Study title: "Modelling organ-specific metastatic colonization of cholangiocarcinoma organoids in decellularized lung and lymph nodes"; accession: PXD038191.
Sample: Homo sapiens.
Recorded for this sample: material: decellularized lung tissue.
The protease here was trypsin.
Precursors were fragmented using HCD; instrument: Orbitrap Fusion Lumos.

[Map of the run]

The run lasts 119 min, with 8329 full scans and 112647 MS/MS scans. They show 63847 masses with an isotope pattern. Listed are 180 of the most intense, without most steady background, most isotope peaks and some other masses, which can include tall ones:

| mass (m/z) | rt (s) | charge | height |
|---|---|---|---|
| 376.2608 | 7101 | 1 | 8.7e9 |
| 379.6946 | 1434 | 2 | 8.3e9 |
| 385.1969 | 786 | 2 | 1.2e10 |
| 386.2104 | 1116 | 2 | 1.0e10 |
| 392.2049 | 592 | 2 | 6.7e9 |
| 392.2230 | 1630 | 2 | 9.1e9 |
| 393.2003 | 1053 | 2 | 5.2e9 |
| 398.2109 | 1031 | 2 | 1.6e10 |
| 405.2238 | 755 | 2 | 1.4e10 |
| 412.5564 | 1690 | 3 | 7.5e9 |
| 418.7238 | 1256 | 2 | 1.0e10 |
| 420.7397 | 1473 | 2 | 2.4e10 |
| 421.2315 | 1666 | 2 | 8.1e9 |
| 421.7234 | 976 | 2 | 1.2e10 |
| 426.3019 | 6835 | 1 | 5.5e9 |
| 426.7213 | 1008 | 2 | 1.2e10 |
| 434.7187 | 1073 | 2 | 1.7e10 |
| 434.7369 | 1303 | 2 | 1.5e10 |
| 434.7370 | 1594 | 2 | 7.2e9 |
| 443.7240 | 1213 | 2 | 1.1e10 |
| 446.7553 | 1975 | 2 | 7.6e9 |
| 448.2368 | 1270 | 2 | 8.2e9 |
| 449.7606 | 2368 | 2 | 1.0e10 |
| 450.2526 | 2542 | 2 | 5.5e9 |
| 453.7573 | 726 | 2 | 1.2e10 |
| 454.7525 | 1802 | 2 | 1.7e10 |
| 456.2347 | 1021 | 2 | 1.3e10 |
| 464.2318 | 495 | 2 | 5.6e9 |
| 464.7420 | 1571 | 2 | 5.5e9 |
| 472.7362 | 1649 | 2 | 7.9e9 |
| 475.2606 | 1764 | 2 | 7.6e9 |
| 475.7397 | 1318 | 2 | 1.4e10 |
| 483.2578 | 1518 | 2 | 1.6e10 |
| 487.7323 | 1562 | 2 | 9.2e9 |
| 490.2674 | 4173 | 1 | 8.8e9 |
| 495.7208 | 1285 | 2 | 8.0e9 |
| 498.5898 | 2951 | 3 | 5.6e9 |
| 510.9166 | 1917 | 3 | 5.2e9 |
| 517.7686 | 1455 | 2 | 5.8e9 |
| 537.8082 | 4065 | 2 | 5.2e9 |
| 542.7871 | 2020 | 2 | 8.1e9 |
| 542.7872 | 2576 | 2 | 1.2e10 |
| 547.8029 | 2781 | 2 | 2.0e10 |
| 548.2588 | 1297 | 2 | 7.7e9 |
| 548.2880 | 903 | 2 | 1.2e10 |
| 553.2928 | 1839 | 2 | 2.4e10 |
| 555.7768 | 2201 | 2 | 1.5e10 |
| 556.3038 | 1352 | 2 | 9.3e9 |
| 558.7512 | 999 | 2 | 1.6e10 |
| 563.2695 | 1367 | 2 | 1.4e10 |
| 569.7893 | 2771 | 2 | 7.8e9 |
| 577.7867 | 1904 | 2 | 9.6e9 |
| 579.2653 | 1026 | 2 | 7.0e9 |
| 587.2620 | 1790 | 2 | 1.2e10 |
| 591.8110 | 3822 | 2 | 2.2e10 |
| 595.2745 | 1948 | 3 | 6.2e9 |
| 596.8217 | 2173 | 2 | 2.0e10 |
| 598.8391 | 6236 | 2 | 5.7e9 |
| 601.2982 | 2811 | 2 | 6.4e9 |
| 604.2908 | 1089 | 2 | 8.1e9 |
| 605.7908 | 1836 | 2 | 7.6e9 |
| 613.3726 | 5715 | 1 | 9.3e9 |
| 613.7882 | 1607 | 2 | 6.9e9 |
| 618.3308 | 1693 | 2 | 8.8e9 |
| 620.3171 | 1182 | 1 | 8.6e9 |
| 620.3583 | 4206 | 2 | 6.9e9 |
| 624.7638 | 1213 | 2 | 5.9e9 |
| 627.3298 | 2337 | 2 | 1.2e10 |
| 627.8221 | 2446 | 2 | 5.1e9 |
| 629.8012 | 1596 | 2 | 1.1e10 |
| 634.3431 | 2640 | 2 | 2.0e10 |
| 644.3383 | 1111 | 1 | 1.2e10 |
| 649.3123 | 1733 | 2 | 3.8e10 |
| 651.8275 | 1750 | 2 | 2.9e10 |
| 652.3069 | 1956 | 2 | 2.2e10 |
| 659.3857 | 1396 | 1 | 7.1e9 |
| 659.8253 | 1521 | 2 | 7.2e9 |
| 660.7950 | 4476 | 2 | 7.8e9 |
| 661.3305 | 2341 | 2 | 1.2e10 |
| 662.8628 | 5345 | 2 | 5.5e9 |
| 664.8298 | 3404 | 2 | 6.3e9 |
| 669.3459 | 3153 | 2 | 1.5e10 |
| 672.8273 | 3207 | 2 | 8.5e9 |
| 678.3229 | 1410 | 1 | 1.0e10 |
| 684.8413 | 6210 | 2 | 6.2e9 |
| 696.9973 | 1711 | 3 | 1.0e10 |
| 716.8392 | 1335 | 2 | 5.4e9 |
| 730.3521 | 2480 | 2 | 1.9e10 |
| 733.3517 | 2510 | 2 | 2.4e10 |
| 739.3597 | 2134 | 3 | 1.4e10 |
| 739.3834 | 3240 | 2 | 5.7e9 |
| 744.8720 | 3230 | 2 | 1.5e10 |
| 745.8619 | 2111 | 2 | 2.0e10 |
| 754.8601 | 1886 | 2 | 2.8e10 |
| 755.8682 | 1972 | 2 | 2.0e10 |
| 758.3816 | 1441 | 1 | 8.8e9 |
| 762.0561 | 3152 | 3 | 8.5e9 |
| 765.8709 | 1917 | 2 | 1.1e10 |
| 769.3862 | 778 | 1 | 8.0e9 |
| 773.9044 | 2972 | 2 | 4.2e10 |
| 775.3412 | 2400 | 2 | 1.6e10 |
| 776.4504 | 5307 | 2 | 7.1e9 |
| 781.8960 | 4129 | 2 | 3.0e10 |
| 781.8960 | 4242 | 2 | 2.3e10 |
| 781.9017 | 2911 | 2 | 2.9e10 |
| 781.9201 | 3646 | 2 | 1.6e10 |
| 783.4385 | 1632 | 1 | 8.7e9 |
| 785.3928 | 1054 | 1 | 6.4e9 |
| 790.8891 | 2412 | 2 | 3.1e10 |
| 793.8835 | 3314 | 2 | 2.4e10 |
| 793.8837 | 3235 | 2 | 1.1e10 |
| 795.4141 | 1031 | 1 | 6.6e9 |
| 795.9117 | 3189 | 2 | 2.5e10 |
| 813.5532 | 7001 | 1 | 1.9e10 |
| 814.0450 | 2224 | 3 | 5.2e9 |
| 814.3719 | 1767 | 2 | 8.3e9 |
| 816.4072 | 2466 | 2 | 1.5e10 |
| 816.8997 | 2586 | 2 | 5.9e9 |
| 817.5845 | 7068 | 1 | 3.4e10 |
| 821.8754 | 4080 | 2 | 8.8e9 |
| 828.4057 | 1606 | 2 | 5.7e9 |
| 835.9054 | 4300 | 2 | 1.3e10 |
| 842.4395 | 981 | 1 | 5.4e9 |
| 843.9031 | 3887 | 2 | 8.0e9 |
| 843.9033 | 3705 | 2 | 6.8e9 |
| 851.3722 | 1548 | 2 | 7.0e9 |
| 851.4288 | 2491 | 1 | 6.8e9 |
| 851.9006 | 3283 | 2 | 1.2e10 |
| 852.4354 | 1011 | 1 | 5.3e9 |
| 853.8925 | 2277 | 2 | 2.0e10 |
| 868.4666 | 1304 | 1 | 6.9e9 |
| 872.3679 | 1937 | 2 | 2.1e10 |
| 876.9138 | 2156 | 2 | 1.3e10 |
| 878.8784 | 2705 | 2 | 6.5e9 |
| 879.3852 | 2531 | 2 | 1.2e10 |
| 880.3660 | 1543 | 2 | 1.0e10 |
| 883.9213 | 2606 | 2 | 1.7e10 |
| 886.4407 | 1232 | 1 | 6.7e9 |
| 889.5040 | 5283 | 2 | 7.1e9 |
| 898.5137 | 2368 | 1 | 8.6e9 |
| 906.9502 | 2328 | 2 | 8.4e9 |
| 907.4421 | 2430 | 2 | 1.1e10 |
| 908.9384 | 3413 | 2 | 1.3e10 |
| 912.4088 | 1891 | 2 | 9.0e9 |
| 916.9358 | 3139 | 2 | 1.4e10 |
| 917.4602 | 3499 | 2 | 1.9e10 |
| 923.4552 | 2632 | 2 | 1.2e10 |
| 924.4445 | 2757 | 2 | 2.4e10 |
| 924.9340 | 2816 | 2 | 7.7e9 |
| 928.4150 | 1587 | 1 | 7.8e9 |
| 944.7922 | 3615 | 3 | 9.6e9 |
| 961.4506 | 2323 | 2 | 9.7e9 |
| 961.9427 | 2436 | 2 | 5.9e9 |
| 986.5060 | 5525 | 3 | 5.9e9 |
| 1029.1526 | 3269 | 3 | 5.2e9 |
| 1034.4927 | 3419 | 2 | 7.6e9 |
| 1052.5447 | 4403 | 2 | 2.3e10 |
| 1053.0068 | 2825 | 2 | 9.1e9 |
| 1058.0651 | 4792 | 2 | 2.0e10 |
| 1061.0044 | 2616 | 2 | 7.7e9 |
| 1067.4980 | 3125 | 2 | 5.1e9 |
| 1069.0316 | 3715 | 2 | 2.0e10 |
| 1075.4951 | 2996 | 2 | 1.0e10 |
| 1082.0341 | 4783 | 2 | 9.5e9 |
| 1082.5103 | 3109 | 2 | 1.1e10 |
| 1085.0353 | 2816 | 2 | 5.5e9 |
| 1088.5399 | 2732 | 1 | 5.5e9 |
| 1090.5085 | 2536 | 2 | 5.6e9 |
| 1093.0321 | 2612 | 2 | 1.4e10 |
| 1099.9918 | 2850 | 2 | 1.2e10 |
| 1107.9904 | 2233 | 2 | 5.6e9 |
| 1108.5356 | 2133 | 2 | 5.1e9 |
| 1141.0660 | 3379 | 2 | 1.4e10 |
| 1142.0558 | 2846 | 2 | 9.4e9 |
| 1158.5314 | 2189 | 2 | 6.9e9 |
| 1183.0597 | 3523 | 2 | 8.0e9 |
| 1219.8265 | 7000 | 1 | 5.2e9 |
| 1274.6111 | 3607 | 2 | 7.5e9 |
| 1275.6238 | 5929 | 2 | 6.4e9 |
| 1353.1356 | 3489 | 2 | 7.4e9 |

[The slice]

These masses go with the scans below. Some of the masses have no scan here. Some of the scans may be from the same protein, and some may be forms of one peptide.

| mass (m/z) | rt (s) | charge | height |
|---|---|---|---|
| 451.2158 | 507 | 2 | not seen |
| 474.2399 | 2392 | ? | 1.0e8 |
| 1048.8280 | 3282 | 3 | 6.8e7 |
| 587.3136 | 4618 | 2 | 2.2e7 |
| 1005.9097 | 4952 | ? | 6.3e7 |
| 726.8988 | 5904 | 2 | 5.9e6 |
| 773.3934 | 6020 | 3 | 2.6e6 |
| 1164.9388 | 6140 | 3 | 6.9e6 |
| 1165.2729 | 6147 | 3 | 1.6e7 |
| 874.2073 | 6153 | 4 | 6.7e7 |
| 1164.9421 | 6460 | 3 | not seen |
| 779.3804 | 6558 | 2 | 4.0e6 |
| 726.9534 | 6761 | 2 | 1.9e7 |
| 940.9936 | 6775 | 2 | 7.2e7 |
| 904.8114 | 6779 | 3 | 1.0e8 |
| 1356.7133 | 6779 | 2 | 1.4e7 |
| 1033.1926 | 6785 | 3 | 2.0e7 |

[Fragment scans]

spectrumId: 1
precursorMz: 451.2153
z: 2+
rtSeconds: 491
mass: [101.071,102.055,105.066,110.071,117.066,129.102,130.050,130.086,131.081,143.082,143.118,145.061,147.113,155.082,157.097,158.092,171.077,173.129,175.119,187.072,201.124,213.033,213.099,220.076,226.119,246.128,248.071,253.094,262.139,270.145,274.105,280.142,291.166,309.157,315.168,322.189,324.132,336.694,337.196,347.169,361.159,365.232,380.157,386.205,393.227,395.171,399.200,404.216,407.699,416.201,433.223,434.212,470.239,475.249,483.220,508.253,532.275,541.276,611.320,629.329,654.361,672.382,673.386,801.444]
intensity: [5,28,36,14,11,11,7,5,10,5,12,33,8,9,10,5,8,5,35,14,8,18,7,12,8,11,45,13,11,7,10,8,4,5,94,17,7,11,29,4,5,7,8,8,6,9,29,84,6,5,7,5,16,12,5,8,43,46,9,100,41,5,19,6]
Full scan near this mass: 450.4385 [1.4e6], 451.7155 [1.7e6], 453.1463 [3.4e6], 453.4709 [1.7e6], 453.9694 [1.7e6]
Shortlist:
- SC(+57.02)IAAHDK, 99%
From: Transforming growth factor-beta-induced protein ig-h3 (TGFBI, Q15582)
Fragment assignments:
* 110.071 = imm(H)
* 129.102 = y(1)-H2O
* 130.086 = y(1)-NH3
* 147.113 = y(1)
* 220.076 = a(2)
* 248.071 = b(2)
* 262.139 = y(2)
* 280.142 = internal-AAH
* 324.132 = internal-AHD
* 361.159 = b(3)
* 393.227 = internal-IAAH
* 395.171 = internal-AAHD
* 399.200 = y(3)
* 407.699 = y(7) 2+
* 416.201 = internal-C(+57.02)IAA
* 470.239 = y(4)
* 541.276 = y(5)
* 654.361 = y(6)

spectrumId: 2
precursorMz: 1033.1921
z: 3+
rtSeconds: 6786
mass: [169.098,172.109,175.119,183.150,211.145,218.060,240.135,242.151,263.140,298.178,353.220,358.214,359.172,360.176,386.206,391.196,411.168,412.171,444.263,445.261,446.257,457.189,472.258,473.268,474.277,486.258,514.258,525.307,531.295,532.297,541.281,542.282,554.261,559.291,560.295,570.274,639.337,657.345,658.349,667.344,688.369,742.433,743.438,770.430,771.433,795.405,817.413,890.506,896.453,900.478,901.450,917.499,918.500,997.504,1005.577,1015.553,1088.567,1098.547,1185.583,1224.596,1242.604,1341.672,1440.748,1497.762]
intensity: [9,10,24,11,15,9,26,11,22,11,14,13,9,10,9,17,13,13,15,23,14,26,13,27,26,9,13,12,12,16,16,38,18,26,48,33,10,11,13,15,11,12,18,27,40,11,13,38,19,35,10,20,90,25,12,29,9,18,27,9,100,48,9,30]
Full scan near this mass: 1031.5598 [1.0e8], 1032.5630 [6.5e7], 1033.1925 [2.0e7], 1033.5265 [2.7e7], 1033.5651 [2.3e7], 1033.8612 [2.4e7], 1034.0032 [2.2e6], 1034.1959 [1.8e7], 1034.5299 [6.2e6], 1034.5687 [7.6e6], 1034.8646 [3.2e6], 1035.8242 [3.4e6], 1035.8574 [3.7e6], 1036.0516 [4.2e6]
Shortlist:
- GC(+57.02)PAALPLSNLYETLGVVGSTTTQLYTDR, 99%
From: Transforming growth factor-beta-induced protein ig-h3 (TGFBI, Q15582)
Fragment assignments:
* 175.119 = y(1)
* 218.060 = b(2)
* 240.135 = internal-PAA
* 298.178 = internal-PLS
* 353.220 = internal-PAAL
* 391.196 = y(3)
* 457.189 = b(5)
* 525.307 = internal-PLSNL
* 542.282 = a(6)
* 554.261 = y(4)
* 570.274 = b(6)
* 667.344 = y(5)
* 688.369 = internal-PLSNLY
* 795.405 = y(6)
* 896.453 = y(7)
* 997.504 = y(8)
* 1098.547 = y(9)
* 1185.583 = y(10)
* 1224.596 = y(11)-H2O
* 1242.604 = y(11)
* 1341.672 = y(12)
* 1440.748 = y(13)
* 1497.762 = y(14)

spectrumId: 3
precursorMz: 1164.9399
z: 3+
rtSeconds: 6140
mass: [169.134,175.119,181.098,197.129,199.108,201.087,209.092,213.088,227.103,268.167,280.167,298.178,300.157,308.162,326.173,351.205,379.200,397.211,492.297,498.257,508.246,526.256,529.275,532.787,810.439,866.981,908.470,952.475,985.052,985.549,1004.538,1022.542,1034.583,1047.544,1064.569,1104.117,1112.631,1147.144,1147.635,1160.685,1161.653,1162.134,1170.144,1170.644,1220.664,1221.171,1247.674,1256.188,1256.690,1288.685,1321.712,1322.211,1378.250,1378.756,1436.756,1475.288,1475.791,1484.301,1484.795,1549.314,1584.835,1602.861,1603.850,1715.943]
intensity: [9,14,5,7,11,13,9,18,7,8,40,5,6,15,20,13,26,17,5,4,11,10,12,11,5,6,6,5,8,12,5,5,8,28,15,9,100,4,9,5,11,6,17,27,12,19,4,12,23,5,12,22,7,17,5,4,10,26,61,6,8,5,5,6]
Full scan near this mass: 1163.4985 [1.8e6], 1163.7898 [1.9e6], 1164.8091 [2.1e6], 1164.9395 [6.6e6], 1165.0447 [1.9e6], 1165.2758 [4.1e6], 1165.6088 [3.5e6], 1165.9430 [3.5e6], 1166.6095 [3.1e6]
Shortlist:
- EPVAEPDIMATN(+0.98)GVVHVITNVLQPPANRPQER, 99%
From: Transforming growth factor-beta-induced protein ig-h3 (TGFBI, Q15582)
Fragment assignments:
* 169.134 = internal-PV-CO
* 175.119 = y(1)
* 197.129 = internal-PV
* 199.108 = a(2)
* 201.087 = internal-AE
* 209.092 = b(2)-H2O
* 213.088 = internal-PD
* 227.103 = b(2)
* 268.167 = internal-PVA
* 298.178 = a(3)
* 300.157 = internal-VAE
* 308.162 = b(3)-H2O
* 326.173 = b(3)
* 379.200 = b(4)-H2O
* 397.211 = b(4)
* 498.257 = a(5)
* 508.246 = b(5)-H2O
* 526.256 = b(5)
* 529.275 = y(4)
* 532.787 = y(9) 2+
* 810.439 = y(14) 2+
* 866.981 = y(15) 2+
* 985.052 = y(17) 2+
* 985.549 = y(17) 2+ isotope
* 1034.583 = y(18) 2+
* 1047.544 = y(9)-NH3
* 1064.569 = y(9)
* 1104.117 = y(20)-NH3 2+
* 1112.631 = y(20) 2+
* 1170.144 = y(21) 2+
* 1170.644 = y(21) 2+ isotope
* 1220.664 = y(22) 2+
* 1221.171 = y(22) 2+ isotope
* 1247.674 = y(23)-NH3 2+
* 1256.188 = y(23) 2+
* 1256.690 = y(23) 2+ isotope
* 1288.685 = y(11)-NH3
* 1321.712 = y(24) 2+
* 1322.211 = y(24) 2+ isotope
* 1378.250 = y(25) 2+
* 1378.756 = y(25) 2+ isotope
* 1475.288 = y(27)-H2O 2+
* 1475.791 = y(27)-NH3 2+
* 1484.301 = y(27) 2+
* 1484.795 = y(27) 2+ isotope
* 1602.861 = y(14)-NH3
* 1715.943 = y(15)-NH3

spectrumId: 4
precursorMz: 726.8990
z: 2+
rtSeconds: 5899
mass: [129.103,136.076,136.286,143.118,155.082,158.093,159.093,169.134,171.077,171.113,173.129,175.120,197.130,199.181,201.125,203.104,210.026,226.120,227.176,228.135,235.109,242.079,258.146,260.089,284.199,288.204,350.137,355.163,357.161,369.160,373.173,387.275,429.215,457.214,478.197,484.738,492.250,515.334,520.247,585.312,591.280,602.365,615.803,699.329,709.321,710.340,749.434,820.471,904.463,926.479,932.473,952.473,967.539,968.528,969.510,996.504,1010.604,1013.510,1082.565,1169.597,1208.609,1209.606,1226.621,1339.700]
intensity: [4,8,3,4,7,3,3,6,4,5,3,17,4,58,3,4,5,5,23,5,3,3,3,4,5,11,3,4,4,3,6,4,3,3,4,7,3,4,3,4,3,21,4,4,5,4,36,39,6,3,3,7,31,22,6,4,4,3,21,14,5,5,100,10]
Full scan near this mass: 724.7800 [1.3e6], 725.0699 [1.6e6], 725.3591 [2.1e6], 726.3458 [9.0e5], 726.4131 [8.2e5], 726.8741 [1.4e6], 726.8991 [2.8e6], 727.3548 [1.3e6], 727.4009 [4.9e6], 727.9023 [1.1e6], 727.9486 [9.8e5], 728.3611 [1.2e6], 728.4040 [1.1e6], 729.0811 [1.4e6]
Shortlist:
- ILGSDFAFSQVLR, 99%
From: Leucine-rich repeat LGI family member 4 (LGI4, Q8N135)
Fragment assignments:
* 143.118 = internal-LG-CO
* 158.093 = y(1)-NH3
* 171.113 = internal-LG
* 175.120 = y(1)
* 199.181 = a(2)
* 227.176 = b(2)
* 228.135 = internal-QV
* 235.109 = internal-FS
* 242.079 = internal-GSD-H2O
* 258.146 = internal-LGS
* 260.089 = internal-GSD
* 284.199 = b(3)
* 288.204 = y(2)
* 350.137 = internal-SDF
* 373.173 = internal-LGSD
* 387.275 = y(3)
* 515.334 = y(4)
* 602.365 = y(5)
* 749.434 = y(6)
* 820.471 = y(7)
* 967.539 = y(8)
* 1082.565 = y(9)
* 1169.597 = y(10)
* 1208.609 = y(11)-H2O
* 1209.606 = y(11)-NH3
* 1226.621 = y(11)
* 1339.700 = y(12)

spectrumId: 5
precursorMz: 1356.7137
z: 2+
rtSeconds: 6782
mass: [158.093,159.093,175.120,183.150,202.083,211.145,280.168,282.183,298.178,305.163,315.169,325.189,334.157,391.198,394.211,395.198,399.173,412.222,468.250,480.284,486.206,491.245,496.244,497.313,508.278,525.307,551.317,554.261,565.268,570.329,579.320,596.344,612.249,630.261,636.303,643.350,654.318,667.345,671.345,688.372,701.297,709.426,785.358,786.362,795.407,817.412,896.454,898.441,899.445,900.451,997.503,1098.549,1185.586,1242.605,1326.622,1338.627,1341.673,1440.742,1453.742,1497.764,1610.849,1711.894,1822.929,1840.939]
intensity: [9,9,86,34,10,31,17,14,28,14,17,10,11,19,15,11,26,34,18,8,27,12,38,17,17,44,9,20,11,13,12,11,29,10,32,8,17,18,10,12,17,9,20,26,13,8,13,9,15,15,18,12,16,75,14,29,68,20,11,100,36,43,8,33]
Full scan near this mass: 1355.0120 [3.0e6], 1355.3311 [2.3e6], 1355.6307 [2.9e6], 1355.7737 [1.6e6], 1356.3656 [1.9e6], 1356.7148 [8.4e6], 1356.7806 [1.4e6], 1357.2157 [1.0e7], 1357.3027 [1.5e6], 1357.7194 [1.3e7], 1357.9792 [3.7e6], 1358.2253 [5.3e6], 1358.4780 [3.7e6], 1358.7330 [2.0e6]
Relative to scan 2, this peptide measures about 385.14 Da lighter. Recurring here: scan 2's y(7), y(8), y(9), y(10), y(11), y(12), y(13) and y(14).
Shortlist:
- ALPLSNLYETLGVVGSTTTQLYTDR, 99%
From: Transforming growth factor-beta-induced protein ig-h3 (TGFBI, Q15582)
Fragment assignments:
* 158.093 = y(1)-NH3
* 175.120 = y(1)
* 183.150 = internal-LP-CO
* 202.083 = internal-SN
* 211.145 = internal-LP
* 280.168 = internal-PLS-H2O
* 282.183 = b(3)
* 298.178 = internal-PLS
* 315.169 = internal-LSN
* 391.198 = y(3)
* 412.222 = internal-PLSN
* 525.307 = internal-PLSNL
* 554.261 = y(4)
* 579.320 = b(6)-NH3
* 596.344 = b(6)
* 667.345 = y(5)
* 671.345 = y(12) 2+
* 688.372 = internal-PLSNLY
* 709.426 = b(7)
* 795.407 = y(6)
* 896.454 = y(7)
* 997.503 = y(8)
* 1098.549 = y(9)
* 1185.586 = y(10)
* 1242.605 = y(11)
* 1341.673 = y(12)
* 1440.742 = y(13)
* 1497.764 = y(14)
* 1610.849 = y(15)
* 1711.894 = y(16)
* 1822.929 = y(17)-H2O
* 1840.939 = y(17)

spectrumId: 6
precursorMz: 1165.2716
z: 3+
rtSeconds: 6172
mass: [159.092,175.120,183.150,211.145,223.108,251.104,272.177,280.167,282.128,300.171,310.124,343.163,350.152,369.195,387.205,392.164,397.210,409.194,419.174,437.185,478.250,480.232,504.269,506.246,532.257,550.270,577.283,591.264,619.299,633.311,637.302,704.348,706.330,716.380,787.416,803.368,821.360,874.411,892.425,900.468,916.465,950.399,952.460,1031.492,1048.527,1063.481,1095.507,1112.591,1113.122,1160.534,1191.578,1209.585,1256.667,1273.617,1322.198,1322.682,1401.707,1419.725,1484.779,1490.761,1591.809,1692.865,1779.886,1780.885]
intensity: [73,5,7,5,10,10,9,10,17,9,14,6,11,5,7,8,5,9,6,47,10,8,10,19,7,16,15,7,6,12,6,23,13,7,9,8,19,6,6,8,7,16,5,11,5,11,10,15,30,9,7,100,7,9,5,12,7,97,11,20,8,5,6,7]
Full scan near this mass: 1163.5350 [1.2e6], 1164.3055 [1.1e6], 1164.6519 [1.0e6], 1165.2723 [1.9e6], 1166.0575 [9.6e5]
Shortlist:
- EPVAEPDIMATN(+0.98)GVVHVITNVLQPPAN(+0.98)RPQER, 35%
- EPVAEPDIMATN(+0.98)GVVHVITNVLQPPANRPQ(+0.98)ER, 15%
- EPVAEPDIMATN(+0.98)GVVHVITN(+0.98)VLQPPANRPQER, 5%
From: Transforming growth factor-beta-induced protein ig-h3 (TGFBI, Q15582), if the peptide is right
Fragment assignments for the first candidate:
* 175.120 = y(1)
* 397.210 = b(4)
* 1048.527 = y(9)-NH3
* 1113.122 = y(20) 2+
* 1256.667 = y(23) 2+
* 1322.198 = y(24) 2+
* 1484.779 = y(27) 2+

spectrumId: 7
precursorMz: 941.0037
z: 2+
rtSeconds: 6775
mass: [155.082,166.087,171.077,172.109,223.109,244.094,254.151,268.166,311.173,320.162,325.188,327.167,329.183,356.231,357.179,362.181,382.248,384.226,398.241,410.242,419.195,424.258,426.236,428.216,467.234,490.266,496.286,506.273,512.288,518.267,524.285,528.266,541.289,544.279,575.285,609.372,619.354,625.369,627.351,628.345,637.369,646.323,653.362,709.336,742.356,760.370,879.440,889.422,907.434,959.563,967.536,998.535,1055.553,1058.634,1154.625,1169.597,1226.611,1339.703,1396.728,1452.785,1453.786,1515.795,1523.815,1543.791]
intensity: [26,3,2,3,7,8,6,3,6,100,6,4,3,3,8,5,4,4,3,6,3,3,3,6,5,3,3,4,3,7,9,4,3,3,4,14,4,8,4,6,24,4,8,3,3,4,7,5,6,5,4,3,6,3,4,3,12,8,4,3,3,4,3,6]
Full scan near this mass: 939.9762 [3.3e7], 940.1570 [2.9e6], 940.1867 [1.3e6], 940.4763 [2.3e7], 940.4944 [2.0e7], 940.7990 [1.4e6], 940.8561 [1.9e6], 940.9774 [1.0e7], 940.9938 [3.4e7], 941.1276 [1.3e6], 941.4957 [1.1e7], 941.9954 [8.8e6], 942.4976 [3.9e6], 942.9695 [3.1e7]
Shortlist:
- DQLAILGSDFAFSQVLR selected as M+1, 90%
From: Leucine-rich repeat LGI family member 4 (LGI4, Q8N135)
Fragment assignments:
* 244.094 = b(2)
* 329.183 = a(3)
* 357.179 = b(3)
* 428.216 = b(4)
* 541.289 = b(5)
* 967.536 = y(8)
* 1169.597 = y(10)
* 1226.611 = y(11)
* 1339.703 = y(12)
* 1452.785 = y(13)
* 1453.786 = y(13) isotope
* 1523.815 = y(14)

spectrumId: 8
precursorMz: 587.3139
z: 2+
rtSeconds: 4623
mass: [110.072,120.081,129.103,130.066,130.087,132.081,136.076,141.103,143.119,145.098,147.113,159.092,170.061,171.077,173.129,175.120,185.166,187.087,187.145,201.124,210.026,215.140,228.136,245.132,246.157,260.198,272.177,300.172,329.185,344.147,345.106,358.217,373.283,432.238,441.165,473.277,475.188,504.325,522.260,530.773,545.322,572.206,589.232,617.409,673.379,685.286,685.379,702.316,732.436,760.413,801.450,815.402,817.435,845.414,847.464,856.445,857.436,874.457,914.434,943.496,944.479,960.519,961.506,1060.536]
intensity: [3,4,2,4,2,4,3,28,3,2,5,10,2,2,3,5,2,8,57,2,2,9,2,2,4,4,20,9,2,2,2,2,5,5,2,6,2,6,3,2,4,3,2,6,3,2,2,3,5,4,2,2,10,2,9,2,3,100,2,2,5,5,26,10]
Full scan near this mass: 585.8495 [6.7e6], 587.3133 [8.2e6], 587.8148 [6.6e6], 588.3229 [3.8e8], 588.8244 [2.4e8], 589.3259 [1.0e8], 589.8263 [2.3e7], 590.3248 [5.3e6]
Shortlist:
- LWGGSQLWAR, 99%
From: Leucine-rich repeat LGI family member 4 (LGI4, Q8N135)
Fragment assignments:
* 159.092 = imm(W)
* 175.120 = y(1)
* 246.157 = y(2)
* 272.177 = a(2)
* 300.172 = b(2)
* 329.185 = internal-SQL
* 432.238 = y(3)
* 522.260 = y(9)-NH3 2+
* 530.773 = y(9) 2+
* 545.322 = y(4)
* 673.379 = y(5)
* 760.413 = y(6)
* 817.435 = y(7)
* 856.445 = y(8)-H2O
* 857.436 = y(8)-NH3
* 874.457 = y(8)
* 1060.536 = y(9)

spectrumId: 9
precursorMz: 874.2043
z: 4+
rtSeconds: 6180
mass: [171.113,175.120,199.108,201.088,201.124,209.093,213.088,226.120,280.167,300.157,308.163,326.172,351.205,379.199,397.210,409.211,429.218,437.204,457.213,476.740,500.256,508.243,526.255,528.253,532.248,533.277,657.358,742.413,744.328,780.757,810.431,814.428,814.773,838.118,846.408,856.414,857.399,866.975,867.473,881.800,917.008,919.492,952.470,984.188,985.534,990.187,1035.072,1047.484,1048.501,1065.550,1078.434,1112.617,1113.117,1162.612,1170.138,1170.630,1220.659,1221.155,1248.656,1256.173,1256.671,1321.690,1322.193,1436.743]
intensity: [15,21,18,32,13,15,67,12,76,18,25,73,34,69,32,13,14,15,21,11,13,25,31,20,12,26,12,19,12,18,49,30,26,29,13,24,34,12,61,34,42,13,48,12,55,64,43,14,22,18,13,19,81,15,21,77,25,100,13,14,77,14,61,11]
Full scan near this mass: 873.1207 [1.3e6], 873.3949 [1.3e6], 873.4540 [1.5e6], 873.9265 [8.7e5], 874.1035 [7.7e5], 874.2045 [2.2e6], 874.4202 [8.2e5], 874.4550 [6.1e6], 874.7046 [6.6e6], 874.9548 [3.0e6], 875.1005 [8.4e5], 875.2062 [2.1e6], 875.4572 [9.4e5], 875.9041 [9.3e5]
Against scan 3, the neutral mass is about 0.99 Da heavier. Shared peaks include scan 3's b(3), b(4), b(5) and y(1). Moved by the same mass, divided by the ion's charge: scan 3's y(9) to 1065.550, y(9) 2+ to 533.277, y(15) 2+ to 867.473, y(17) 2+ to 985.534, y(18) 2+ to 1035.072.
Shortlist:
- EPVAEPDIMATN(+0.98)GVVHVITNVLQPPAN(+0.98)RPQER, 65%
- EPVAEPDIMATN(+0.98)GVVHVITNVLQPPANRPQ(+0.98)ER, 20%
From: Transforming growth factor-beta-induced protein ig-h3 (TGFBI, Q15582)
Fragment assignments for the first candidate:
* 171.113 = internal-VA
* 175.120 = y(1)
* 199.108 = a(2)
* 201.088 = internal-AE
* 209.093 = b(2)-H2O
* 213.088 = internal-PD
* 226.120 = internal-QP
* 300.157 = internal-VAE
* 308.163 = b(3)-H2O
* 326.172 = b(3)
* 379.199 = b(4)-H2O
* 397.210 = b(4)
* 457.213 = internal-PDIM
* 508.243 = b(5)-H2O
* 526.255 = b(5)
* 528.253 = internal-PDIMA
* 533.277 = y(9) 2+
* 657.358 = y(17) 3+
* 742.413 = y(20) 3+
* 780.757 = y(21) 3+
* 838.118 = y(23) 3+
* 867.473 = y(15) 2+
* 881.800 = y(24) 3+
* 917.008 = y(16) 2+
* 919.492 = y(25) 3+
* 985.534 = y(17) 2+
* 990.187 = y(27) 3+
* 1035.072 = y(18) 2+
* 1065.550 = y(9)
* 1113.117 = y(20) 2+
* 1170.630 = y(21) 2+
* 1221.155 = y(22) 2+
* 1256.671 = y(23) 2+
* 1322.193 = y(24) 2+

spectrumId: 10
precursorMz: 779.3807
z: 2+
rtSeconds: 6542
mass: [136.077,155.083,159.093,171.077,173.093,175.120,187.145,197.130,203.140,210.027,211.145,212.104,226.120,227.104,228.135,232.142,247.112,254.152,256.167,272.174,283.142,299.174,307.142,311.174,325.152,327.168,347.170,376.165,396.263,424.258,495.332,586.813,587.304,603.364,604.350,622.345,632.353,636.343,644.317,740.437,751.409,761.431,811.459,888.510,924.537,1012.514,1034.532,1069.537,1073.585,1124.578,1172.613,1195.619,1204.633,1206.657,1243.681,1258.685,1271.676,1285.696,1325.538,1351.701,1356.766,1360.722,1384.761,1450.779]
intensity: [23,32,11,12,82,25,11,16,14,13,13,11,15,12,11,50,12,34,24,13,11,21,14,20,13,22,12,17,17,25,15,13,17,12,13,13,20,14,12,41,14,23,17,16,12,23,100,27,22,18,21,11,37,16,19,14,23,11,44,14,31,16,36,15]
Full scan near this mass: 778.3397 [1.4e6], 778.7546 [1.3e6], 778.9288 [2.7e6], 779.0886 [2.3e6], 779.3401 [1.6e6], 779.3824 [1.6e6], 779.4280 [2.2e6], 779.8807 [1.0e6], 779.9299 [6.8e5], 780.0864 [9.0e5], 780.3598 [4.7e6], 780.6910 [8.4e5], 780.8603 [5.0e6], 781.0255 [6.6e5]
Shortlist: not identified

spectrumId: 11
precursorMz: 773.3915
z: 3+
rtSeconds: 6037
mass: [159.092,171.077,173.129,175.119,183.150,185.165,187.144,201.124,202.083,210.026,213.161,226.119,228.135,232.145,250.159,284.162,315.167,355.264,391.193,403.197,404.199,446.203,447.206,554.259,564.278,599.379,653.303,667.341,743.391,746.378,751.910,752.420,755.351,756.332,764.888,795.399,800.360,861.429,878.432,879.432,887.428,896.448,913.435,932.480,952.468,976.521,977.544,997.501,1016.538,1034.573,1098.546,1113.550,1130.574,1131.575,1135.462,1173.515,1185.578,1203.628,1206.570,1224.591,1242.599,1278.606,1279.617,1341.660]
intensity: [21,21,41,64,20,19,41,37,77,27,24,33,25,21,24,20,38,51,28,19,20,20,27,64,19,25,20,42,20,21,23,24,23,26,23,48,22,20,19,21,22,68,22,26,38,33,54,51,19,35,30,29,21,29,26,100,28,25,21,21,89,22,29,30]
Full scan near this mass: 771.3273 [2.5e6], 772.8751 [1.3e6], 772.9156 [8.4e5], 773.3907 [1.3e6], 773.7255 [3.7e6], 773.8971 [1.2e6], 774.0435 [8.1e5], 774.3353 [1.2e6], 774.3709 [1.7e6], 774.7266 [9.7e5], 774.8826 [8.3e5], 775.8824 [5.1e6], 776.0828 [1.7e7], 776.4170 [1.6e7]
Against scan 5, the neutral mass is about 394.26 Da lighter. Recurring here: that scan's y(5), y(6), y(7), y(8), y(9), y(10), y(11) and y(12). Moved by the same mass: scan 5's b(6) to 202.083 (b(2) here), b(7) to 315.167 (b(3) here).
Shortlist:
- SNLYETLGVVGSTTTQLYTDR, 99%
From: Transforming growth factor-beta-induced protein ig-h3 (TGFBI, Q15582)
Fragment assignments:
* 175.119 = y(1)
* 202.083 = b(2)
* 315.167 = b(3)
* 391.193 = y(3)
* 554.259 = y(4)
* 667.341 = y(5)
* 795.399 = y(6)
* 878.432 = b(8)
* 879.432 = y(7)-NH3
* 896.448 = y(7)
* 997.501 = y(8)
* 1098.546 = y(9)
* 1185.578 = y(10)
* 1224.591 = y(11)-H2O
* 1242.599 = y(11)
* 1341.660 = y(12)

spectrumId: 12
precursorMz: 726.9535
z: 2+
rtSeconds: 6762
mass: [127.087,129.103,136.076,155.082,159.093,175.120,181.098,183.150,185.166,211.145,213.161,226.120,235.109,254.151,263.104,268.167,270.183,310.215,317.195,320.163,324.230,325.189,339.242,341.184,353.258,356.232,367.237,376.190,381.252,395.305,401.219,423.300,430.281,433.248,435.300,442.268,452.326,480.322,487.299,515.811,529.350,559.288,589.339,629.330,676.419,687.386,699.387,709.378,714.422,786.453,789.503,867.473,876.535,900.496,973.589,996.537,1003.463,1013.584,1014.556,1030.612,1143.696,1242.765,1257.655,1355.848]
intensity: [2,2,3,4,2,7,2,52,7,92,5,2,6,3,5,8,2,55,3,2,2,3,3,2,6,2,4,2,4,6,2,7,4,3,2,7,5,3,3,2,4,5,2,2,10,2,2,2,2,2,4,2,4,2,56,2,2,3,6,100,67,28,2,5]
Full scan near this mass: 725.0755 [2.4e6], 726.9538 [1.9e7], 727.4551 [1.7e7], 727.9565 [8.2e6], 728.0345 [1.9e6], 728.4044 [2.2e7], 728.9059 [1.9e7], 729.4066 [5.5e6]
Shortlist:
- PLVLGPSLFVLAAR, 99%
From: Leucine-rich repeat LGI family member 4 (LGI4, Q8N135)
Fragment assignments:
* 127.087 = internal-GP-CO
* 155.082 = internal-GP
* 175.120 = y(1)
* 183.150 = a(2)
* 185.166 = internal-LV-CO
* 211.145 = b(2)
* 213.161 = internal-LV
* 268.167 = internal-LGP
* 270.183 = internal-VLG
* 310.215 = b(3)
* 317.195 = y(3)
* 367.237 = internal-VLGP
* 395.305 = a(4)
* 423.300 = b(4)
* 430.281 = y(4)
* 452.326 = a(5)
* 480.322 = b(5)
* 487.299 = y(9) 2+
* 515.811 = y(10) 2+
* 529.350 = y(5)
* 676.419 = y(6)
* 789.503 = y(7)
* 876.535 = y(8)
* 973.589 = y(9)
* 1013.584 = y(10)-NH3
* 1030.612 = y(10)
* 1143.696 = y(11)
* 1242.765 = y(12)
* 1355.848 = y(13)

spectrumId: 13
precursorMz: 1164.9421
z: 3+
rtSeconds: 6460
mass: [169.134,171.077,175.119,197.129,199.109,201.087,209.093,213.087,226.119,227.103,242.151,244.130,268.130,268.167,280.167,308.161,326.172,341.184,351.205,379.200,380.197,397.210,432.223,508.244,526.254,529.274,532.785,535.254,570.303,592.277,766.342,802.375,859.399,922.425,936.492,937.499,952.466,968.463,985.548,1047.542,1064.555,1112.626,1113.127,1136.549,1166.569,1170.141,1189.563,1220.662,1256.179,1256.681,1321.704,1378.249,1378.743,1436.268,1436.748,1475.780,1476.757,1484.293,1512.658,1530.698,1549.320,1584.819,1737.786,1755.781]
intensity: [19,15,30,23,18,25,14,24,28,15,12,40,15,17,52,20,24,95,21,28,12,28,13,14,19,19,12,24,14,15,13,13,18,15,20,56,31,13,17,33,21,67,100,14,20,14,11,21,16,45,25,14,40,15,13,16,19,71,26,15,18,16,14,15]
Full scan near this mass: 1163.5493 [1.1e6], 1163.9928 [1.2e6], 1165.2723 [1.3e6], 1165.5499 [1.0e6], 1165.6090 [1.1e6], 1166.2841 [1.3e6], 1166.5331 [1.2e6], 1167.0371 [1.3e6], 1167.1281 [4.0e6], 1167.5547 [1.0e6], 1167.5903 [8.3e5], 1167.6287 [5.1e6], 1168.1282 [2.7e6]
Same precursor as scan 3, but 5 min later. The peaks in common include that scan's y(9) 2+, y(20) 2+, y(21) 2+, y(22) 2+, y(23) 2+, y(24) 2+, y(25) 2+ and y(27) 2+.
Shortlist:
- EPVAEPDIMATN(+0.98)GVVHVITNVLQPPANRPQER, 65%
- EPVAEPDIMATNGVVHVITN(+0.98)VLQPPANRPQER, 15%
- EPVAEPDIMATNGVVHVITNVLQ(+0.98)PPANRPQER, 5%
From: Transforming growth factor-beta-induced protein ig-h3 (TGFBI, Q15582)
Fragment assignments for the first candidate:
* 175.119 = y(1)
* 199.109 = a(2)
* 209.093 = b(2)-H2O
* 227.103 = b(2)
* 268.167 = internal-PVA
* 308.161 = b(3)-H2O
* 326.172 = b(3)
* 379.200 = b(4)-H2O
* 380.197 = internal-PPAN
* 397.210 = b(4)
* 432.223 = y(3)
* 508.244 = b(5)-H2O
* 526.254 = b(5)
* 529.274 = y(4)
* 532.785 = y(9) 2+
* 1047.542 = y(9)-NH3
* 1064.555 = y(9)
* 1112.626 = y(20) 2+
* 1113.127 = y(20) 2+ isotope
* 1136.549 = b(11)-H2O
* 1170.141 = y(21) 2+
* 1220.662 = y(22) 2+
* 1256.179 = y(23) 2+
* 1256.681 = y(23) 2+ isotope
* 1321.704 = y(24) 2+
* 1378.249 = y(25) 2+
* 1378.743 = y(25) 2+ isotope
* 1475.780 = y(27)-NH3 2+
* 1484.293 = y(27) 2+

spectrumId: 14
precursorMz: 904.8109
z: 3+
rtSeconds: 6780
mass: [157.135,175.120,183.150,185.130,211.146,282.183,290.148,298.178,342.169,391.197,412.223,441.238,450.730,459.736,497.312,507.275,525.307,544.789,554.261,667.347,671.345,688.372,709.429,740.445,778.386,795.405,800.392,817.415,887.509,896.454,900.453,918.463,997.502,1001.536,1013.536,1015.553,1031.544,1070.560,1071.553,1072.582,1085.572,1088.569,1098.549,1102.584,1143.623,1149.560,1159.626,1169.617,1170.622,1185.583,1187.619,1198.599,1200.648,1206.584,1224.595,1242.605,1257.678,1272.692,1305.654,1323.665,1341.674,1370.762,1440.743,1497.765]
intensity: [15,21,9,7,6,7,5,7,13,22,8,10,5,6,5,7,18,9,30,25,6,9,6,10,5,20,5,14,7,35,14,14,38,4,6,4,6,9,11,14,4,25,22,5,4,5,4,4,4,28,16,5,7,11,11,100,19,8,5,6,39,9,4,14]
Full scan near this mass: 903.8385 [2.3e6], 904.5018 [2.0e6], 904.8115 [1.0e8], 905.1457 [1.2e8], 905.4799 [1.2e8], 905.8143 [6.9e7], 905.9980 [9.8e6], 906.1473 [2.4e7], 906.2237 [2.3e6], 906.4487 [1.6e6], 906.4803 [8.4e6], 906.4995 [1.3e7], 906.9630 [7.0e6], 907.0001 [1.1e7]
Same neutral mass as scan 5, at another charge and at about the same time. Shared peaks include scan 5's y(8), y(9), y(10), y(11), y(12), y(12) 2+, y(13) and y(14).
Shortlist:
- ALPLSNLYETLGVVGSTTTQLYTDR, 99%
From: Transforming growth factor-beta-induced protein ig-h3 (TGFBI, Q15582)
Fragment assignments:
* 157.135 = a(2)
* 175.120 = y(1)
* 183.150 = internal-LP-CO
* 185.130 = b(2)
* 211.146 = internal-LP
* 282.183 = b(3)
* 290.148 = y(2)
* 298.178 = internal-PLS
* 391.197 = y(3)
* 412.223 = internal-PLSN
* 525.307 = internal-PLSNL
* 554.261 = y(4)
* 667.347 = y(5)
* 671.345 = y(12) 2+
* 688.372 = internal-PLSNLY
* 709.429 = b(7)
* 778.386 = y(6)-NH3
* 795.405 = y(6)
* 896.454 = y(7)
* 997.502 = y(8)
* 1001.536 = b(9)
* 1098.549 = y(9)
* 1102.584 = b(10)
* 1185.583 = y(10)
* 1224.595 = y(11)-H2O
* 1242.605 = y(11)
* 1272.692 = b(12)
* 1323.665 = y(12)-H2O
* 1341.674 = y(12)
* 1440.743 = y(13)
* 1497.765 = y(14)

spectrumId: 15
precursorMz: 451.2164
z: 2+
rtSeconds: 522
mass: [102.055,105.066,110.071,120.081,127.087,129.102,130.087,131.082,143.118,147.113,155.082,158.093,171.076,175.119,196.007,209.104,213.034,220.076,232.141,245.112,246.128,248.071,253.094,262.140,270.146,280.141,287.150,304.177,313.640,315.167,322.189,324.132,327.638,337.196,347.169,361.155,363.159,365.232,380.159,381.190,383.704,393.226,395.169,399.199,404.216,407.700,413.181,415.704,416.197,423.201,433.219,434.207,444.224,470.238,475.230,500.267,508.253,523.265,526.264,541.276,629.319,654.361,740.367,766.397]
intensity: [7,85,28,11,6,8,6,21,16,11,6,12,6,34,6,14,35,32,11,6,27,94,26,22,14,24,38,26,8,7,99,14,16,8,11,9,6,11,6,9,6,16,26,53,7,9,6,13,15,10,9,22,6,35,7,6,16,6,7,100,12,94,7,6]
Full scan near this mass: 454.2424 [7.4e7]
Same precursor as scan 1. Recurring here: that scan's b(3), y(1), y(2), y(3), y(4), y(5), y(6) and y(7) 2+.
Shortlist:
- SC(+57.02)IAAHDK, 99%
From: Transforming growth factor-beta-induced protein ig-h3 (TGFBI, Q15582)
Fragment assignments:
* 110.071 = imm(H)
* 129.102 = y(1)-H2O
* 130.087 = y(1)-NH3
* 147.113 = y(1)
* 220.076 = a(2)
* 245.112 = y(2)-NH3
* 248.071 = b(2)
* 262.140 = y(2)
* 280.141 = internal-AAH
* 324.132 = internal-AHD
* 361.155 = b(3)
* 381.190 = y(3)-H2O
* 393.226 = internal-IAAH
* 395.169 = internal-AAHD
* 399.199 = y(3)
* 407.700 = y(7) 2+
* 416.197 = internal-C(+57.02)IAA
* 470.238 = y(4)
* 523.265 = y(5)-H2O
* 541.276 = y(5)
* 654.361 = y(6)

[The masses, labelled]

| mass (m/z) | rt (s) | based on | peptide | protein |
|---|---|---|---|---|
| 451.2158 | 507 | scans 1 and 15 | SC(+57.02)IAAHDK | TGFBI |
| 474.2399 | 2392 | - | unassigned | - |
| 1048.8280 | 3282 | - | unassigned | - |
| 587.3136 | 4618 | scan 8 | LWGGSQLWAR | LGI4 |
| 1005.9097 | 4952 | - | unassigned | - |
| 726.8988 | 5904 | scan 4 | ILGSDFAFSQVLR | LGI4 |
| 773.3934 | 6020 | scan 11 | SNLYETLGVVGSTTTQLYTDR | TGFBI |
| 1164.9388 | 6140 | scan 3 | EPVAEPDIMATN(+0.98)GVVHVITNVLQPPANRPQER | TGFBI |
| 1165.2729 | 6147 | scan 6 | EPVAEPDIMATN(+0.98)GVVHVITNVLQPPAN(+0.98)RPQER (only a guess) | TGFBI, if the peptide is right |
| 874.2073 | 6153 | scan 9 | EPVAEPDIMATN(+0.98)GVVHVITNVLQPPAN(+0.98)RPQER (site uncertain) | TGFBI |
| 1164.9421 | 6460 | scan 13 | EPVAEPDIMATN(+0.98)GVVHVITNVLQPPANRPQER (site uncertain) | TGFBI |
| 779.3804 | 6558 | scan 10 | unassigned | - |
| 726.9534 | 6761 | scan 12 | PLVLGPSLFVLAAR | LGI4 |
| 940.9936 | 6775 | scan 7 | DQLAILGSDFAFSQVLR selected as M+1 | LGI4 |
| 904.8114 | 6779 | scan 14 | ALPLSNLYETLGVVGSTTTQLYTDR | TGFBI |
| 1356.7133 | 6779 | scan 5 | ALPLSNLYETLGVVGSTTTQLYTDR | TGFBI |
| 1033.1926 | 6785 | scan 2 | GC(+57.02)PAALPLSNLYETLGVVGSTTTQLYTDR | TGFBI |

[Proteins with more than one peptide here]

- Scans 1, 2, 3, 5, 9, 11, 13, 14 and 15: 5 peptides of Transforming growth factor-beta-induced protein ig-h3 (TGFBI, Q15582). These scans cover residues 96-124, 477-484 and 611-642 of its 683 residues. Scan 6 may belong here too.
- Scans 4, 7, 8 and 12: 4 peptides of Leucine-rich repeat LGI family member 4 (LGI4, Q8N135). These scans cover residues 273-296 and 464-480 of its 537 residues.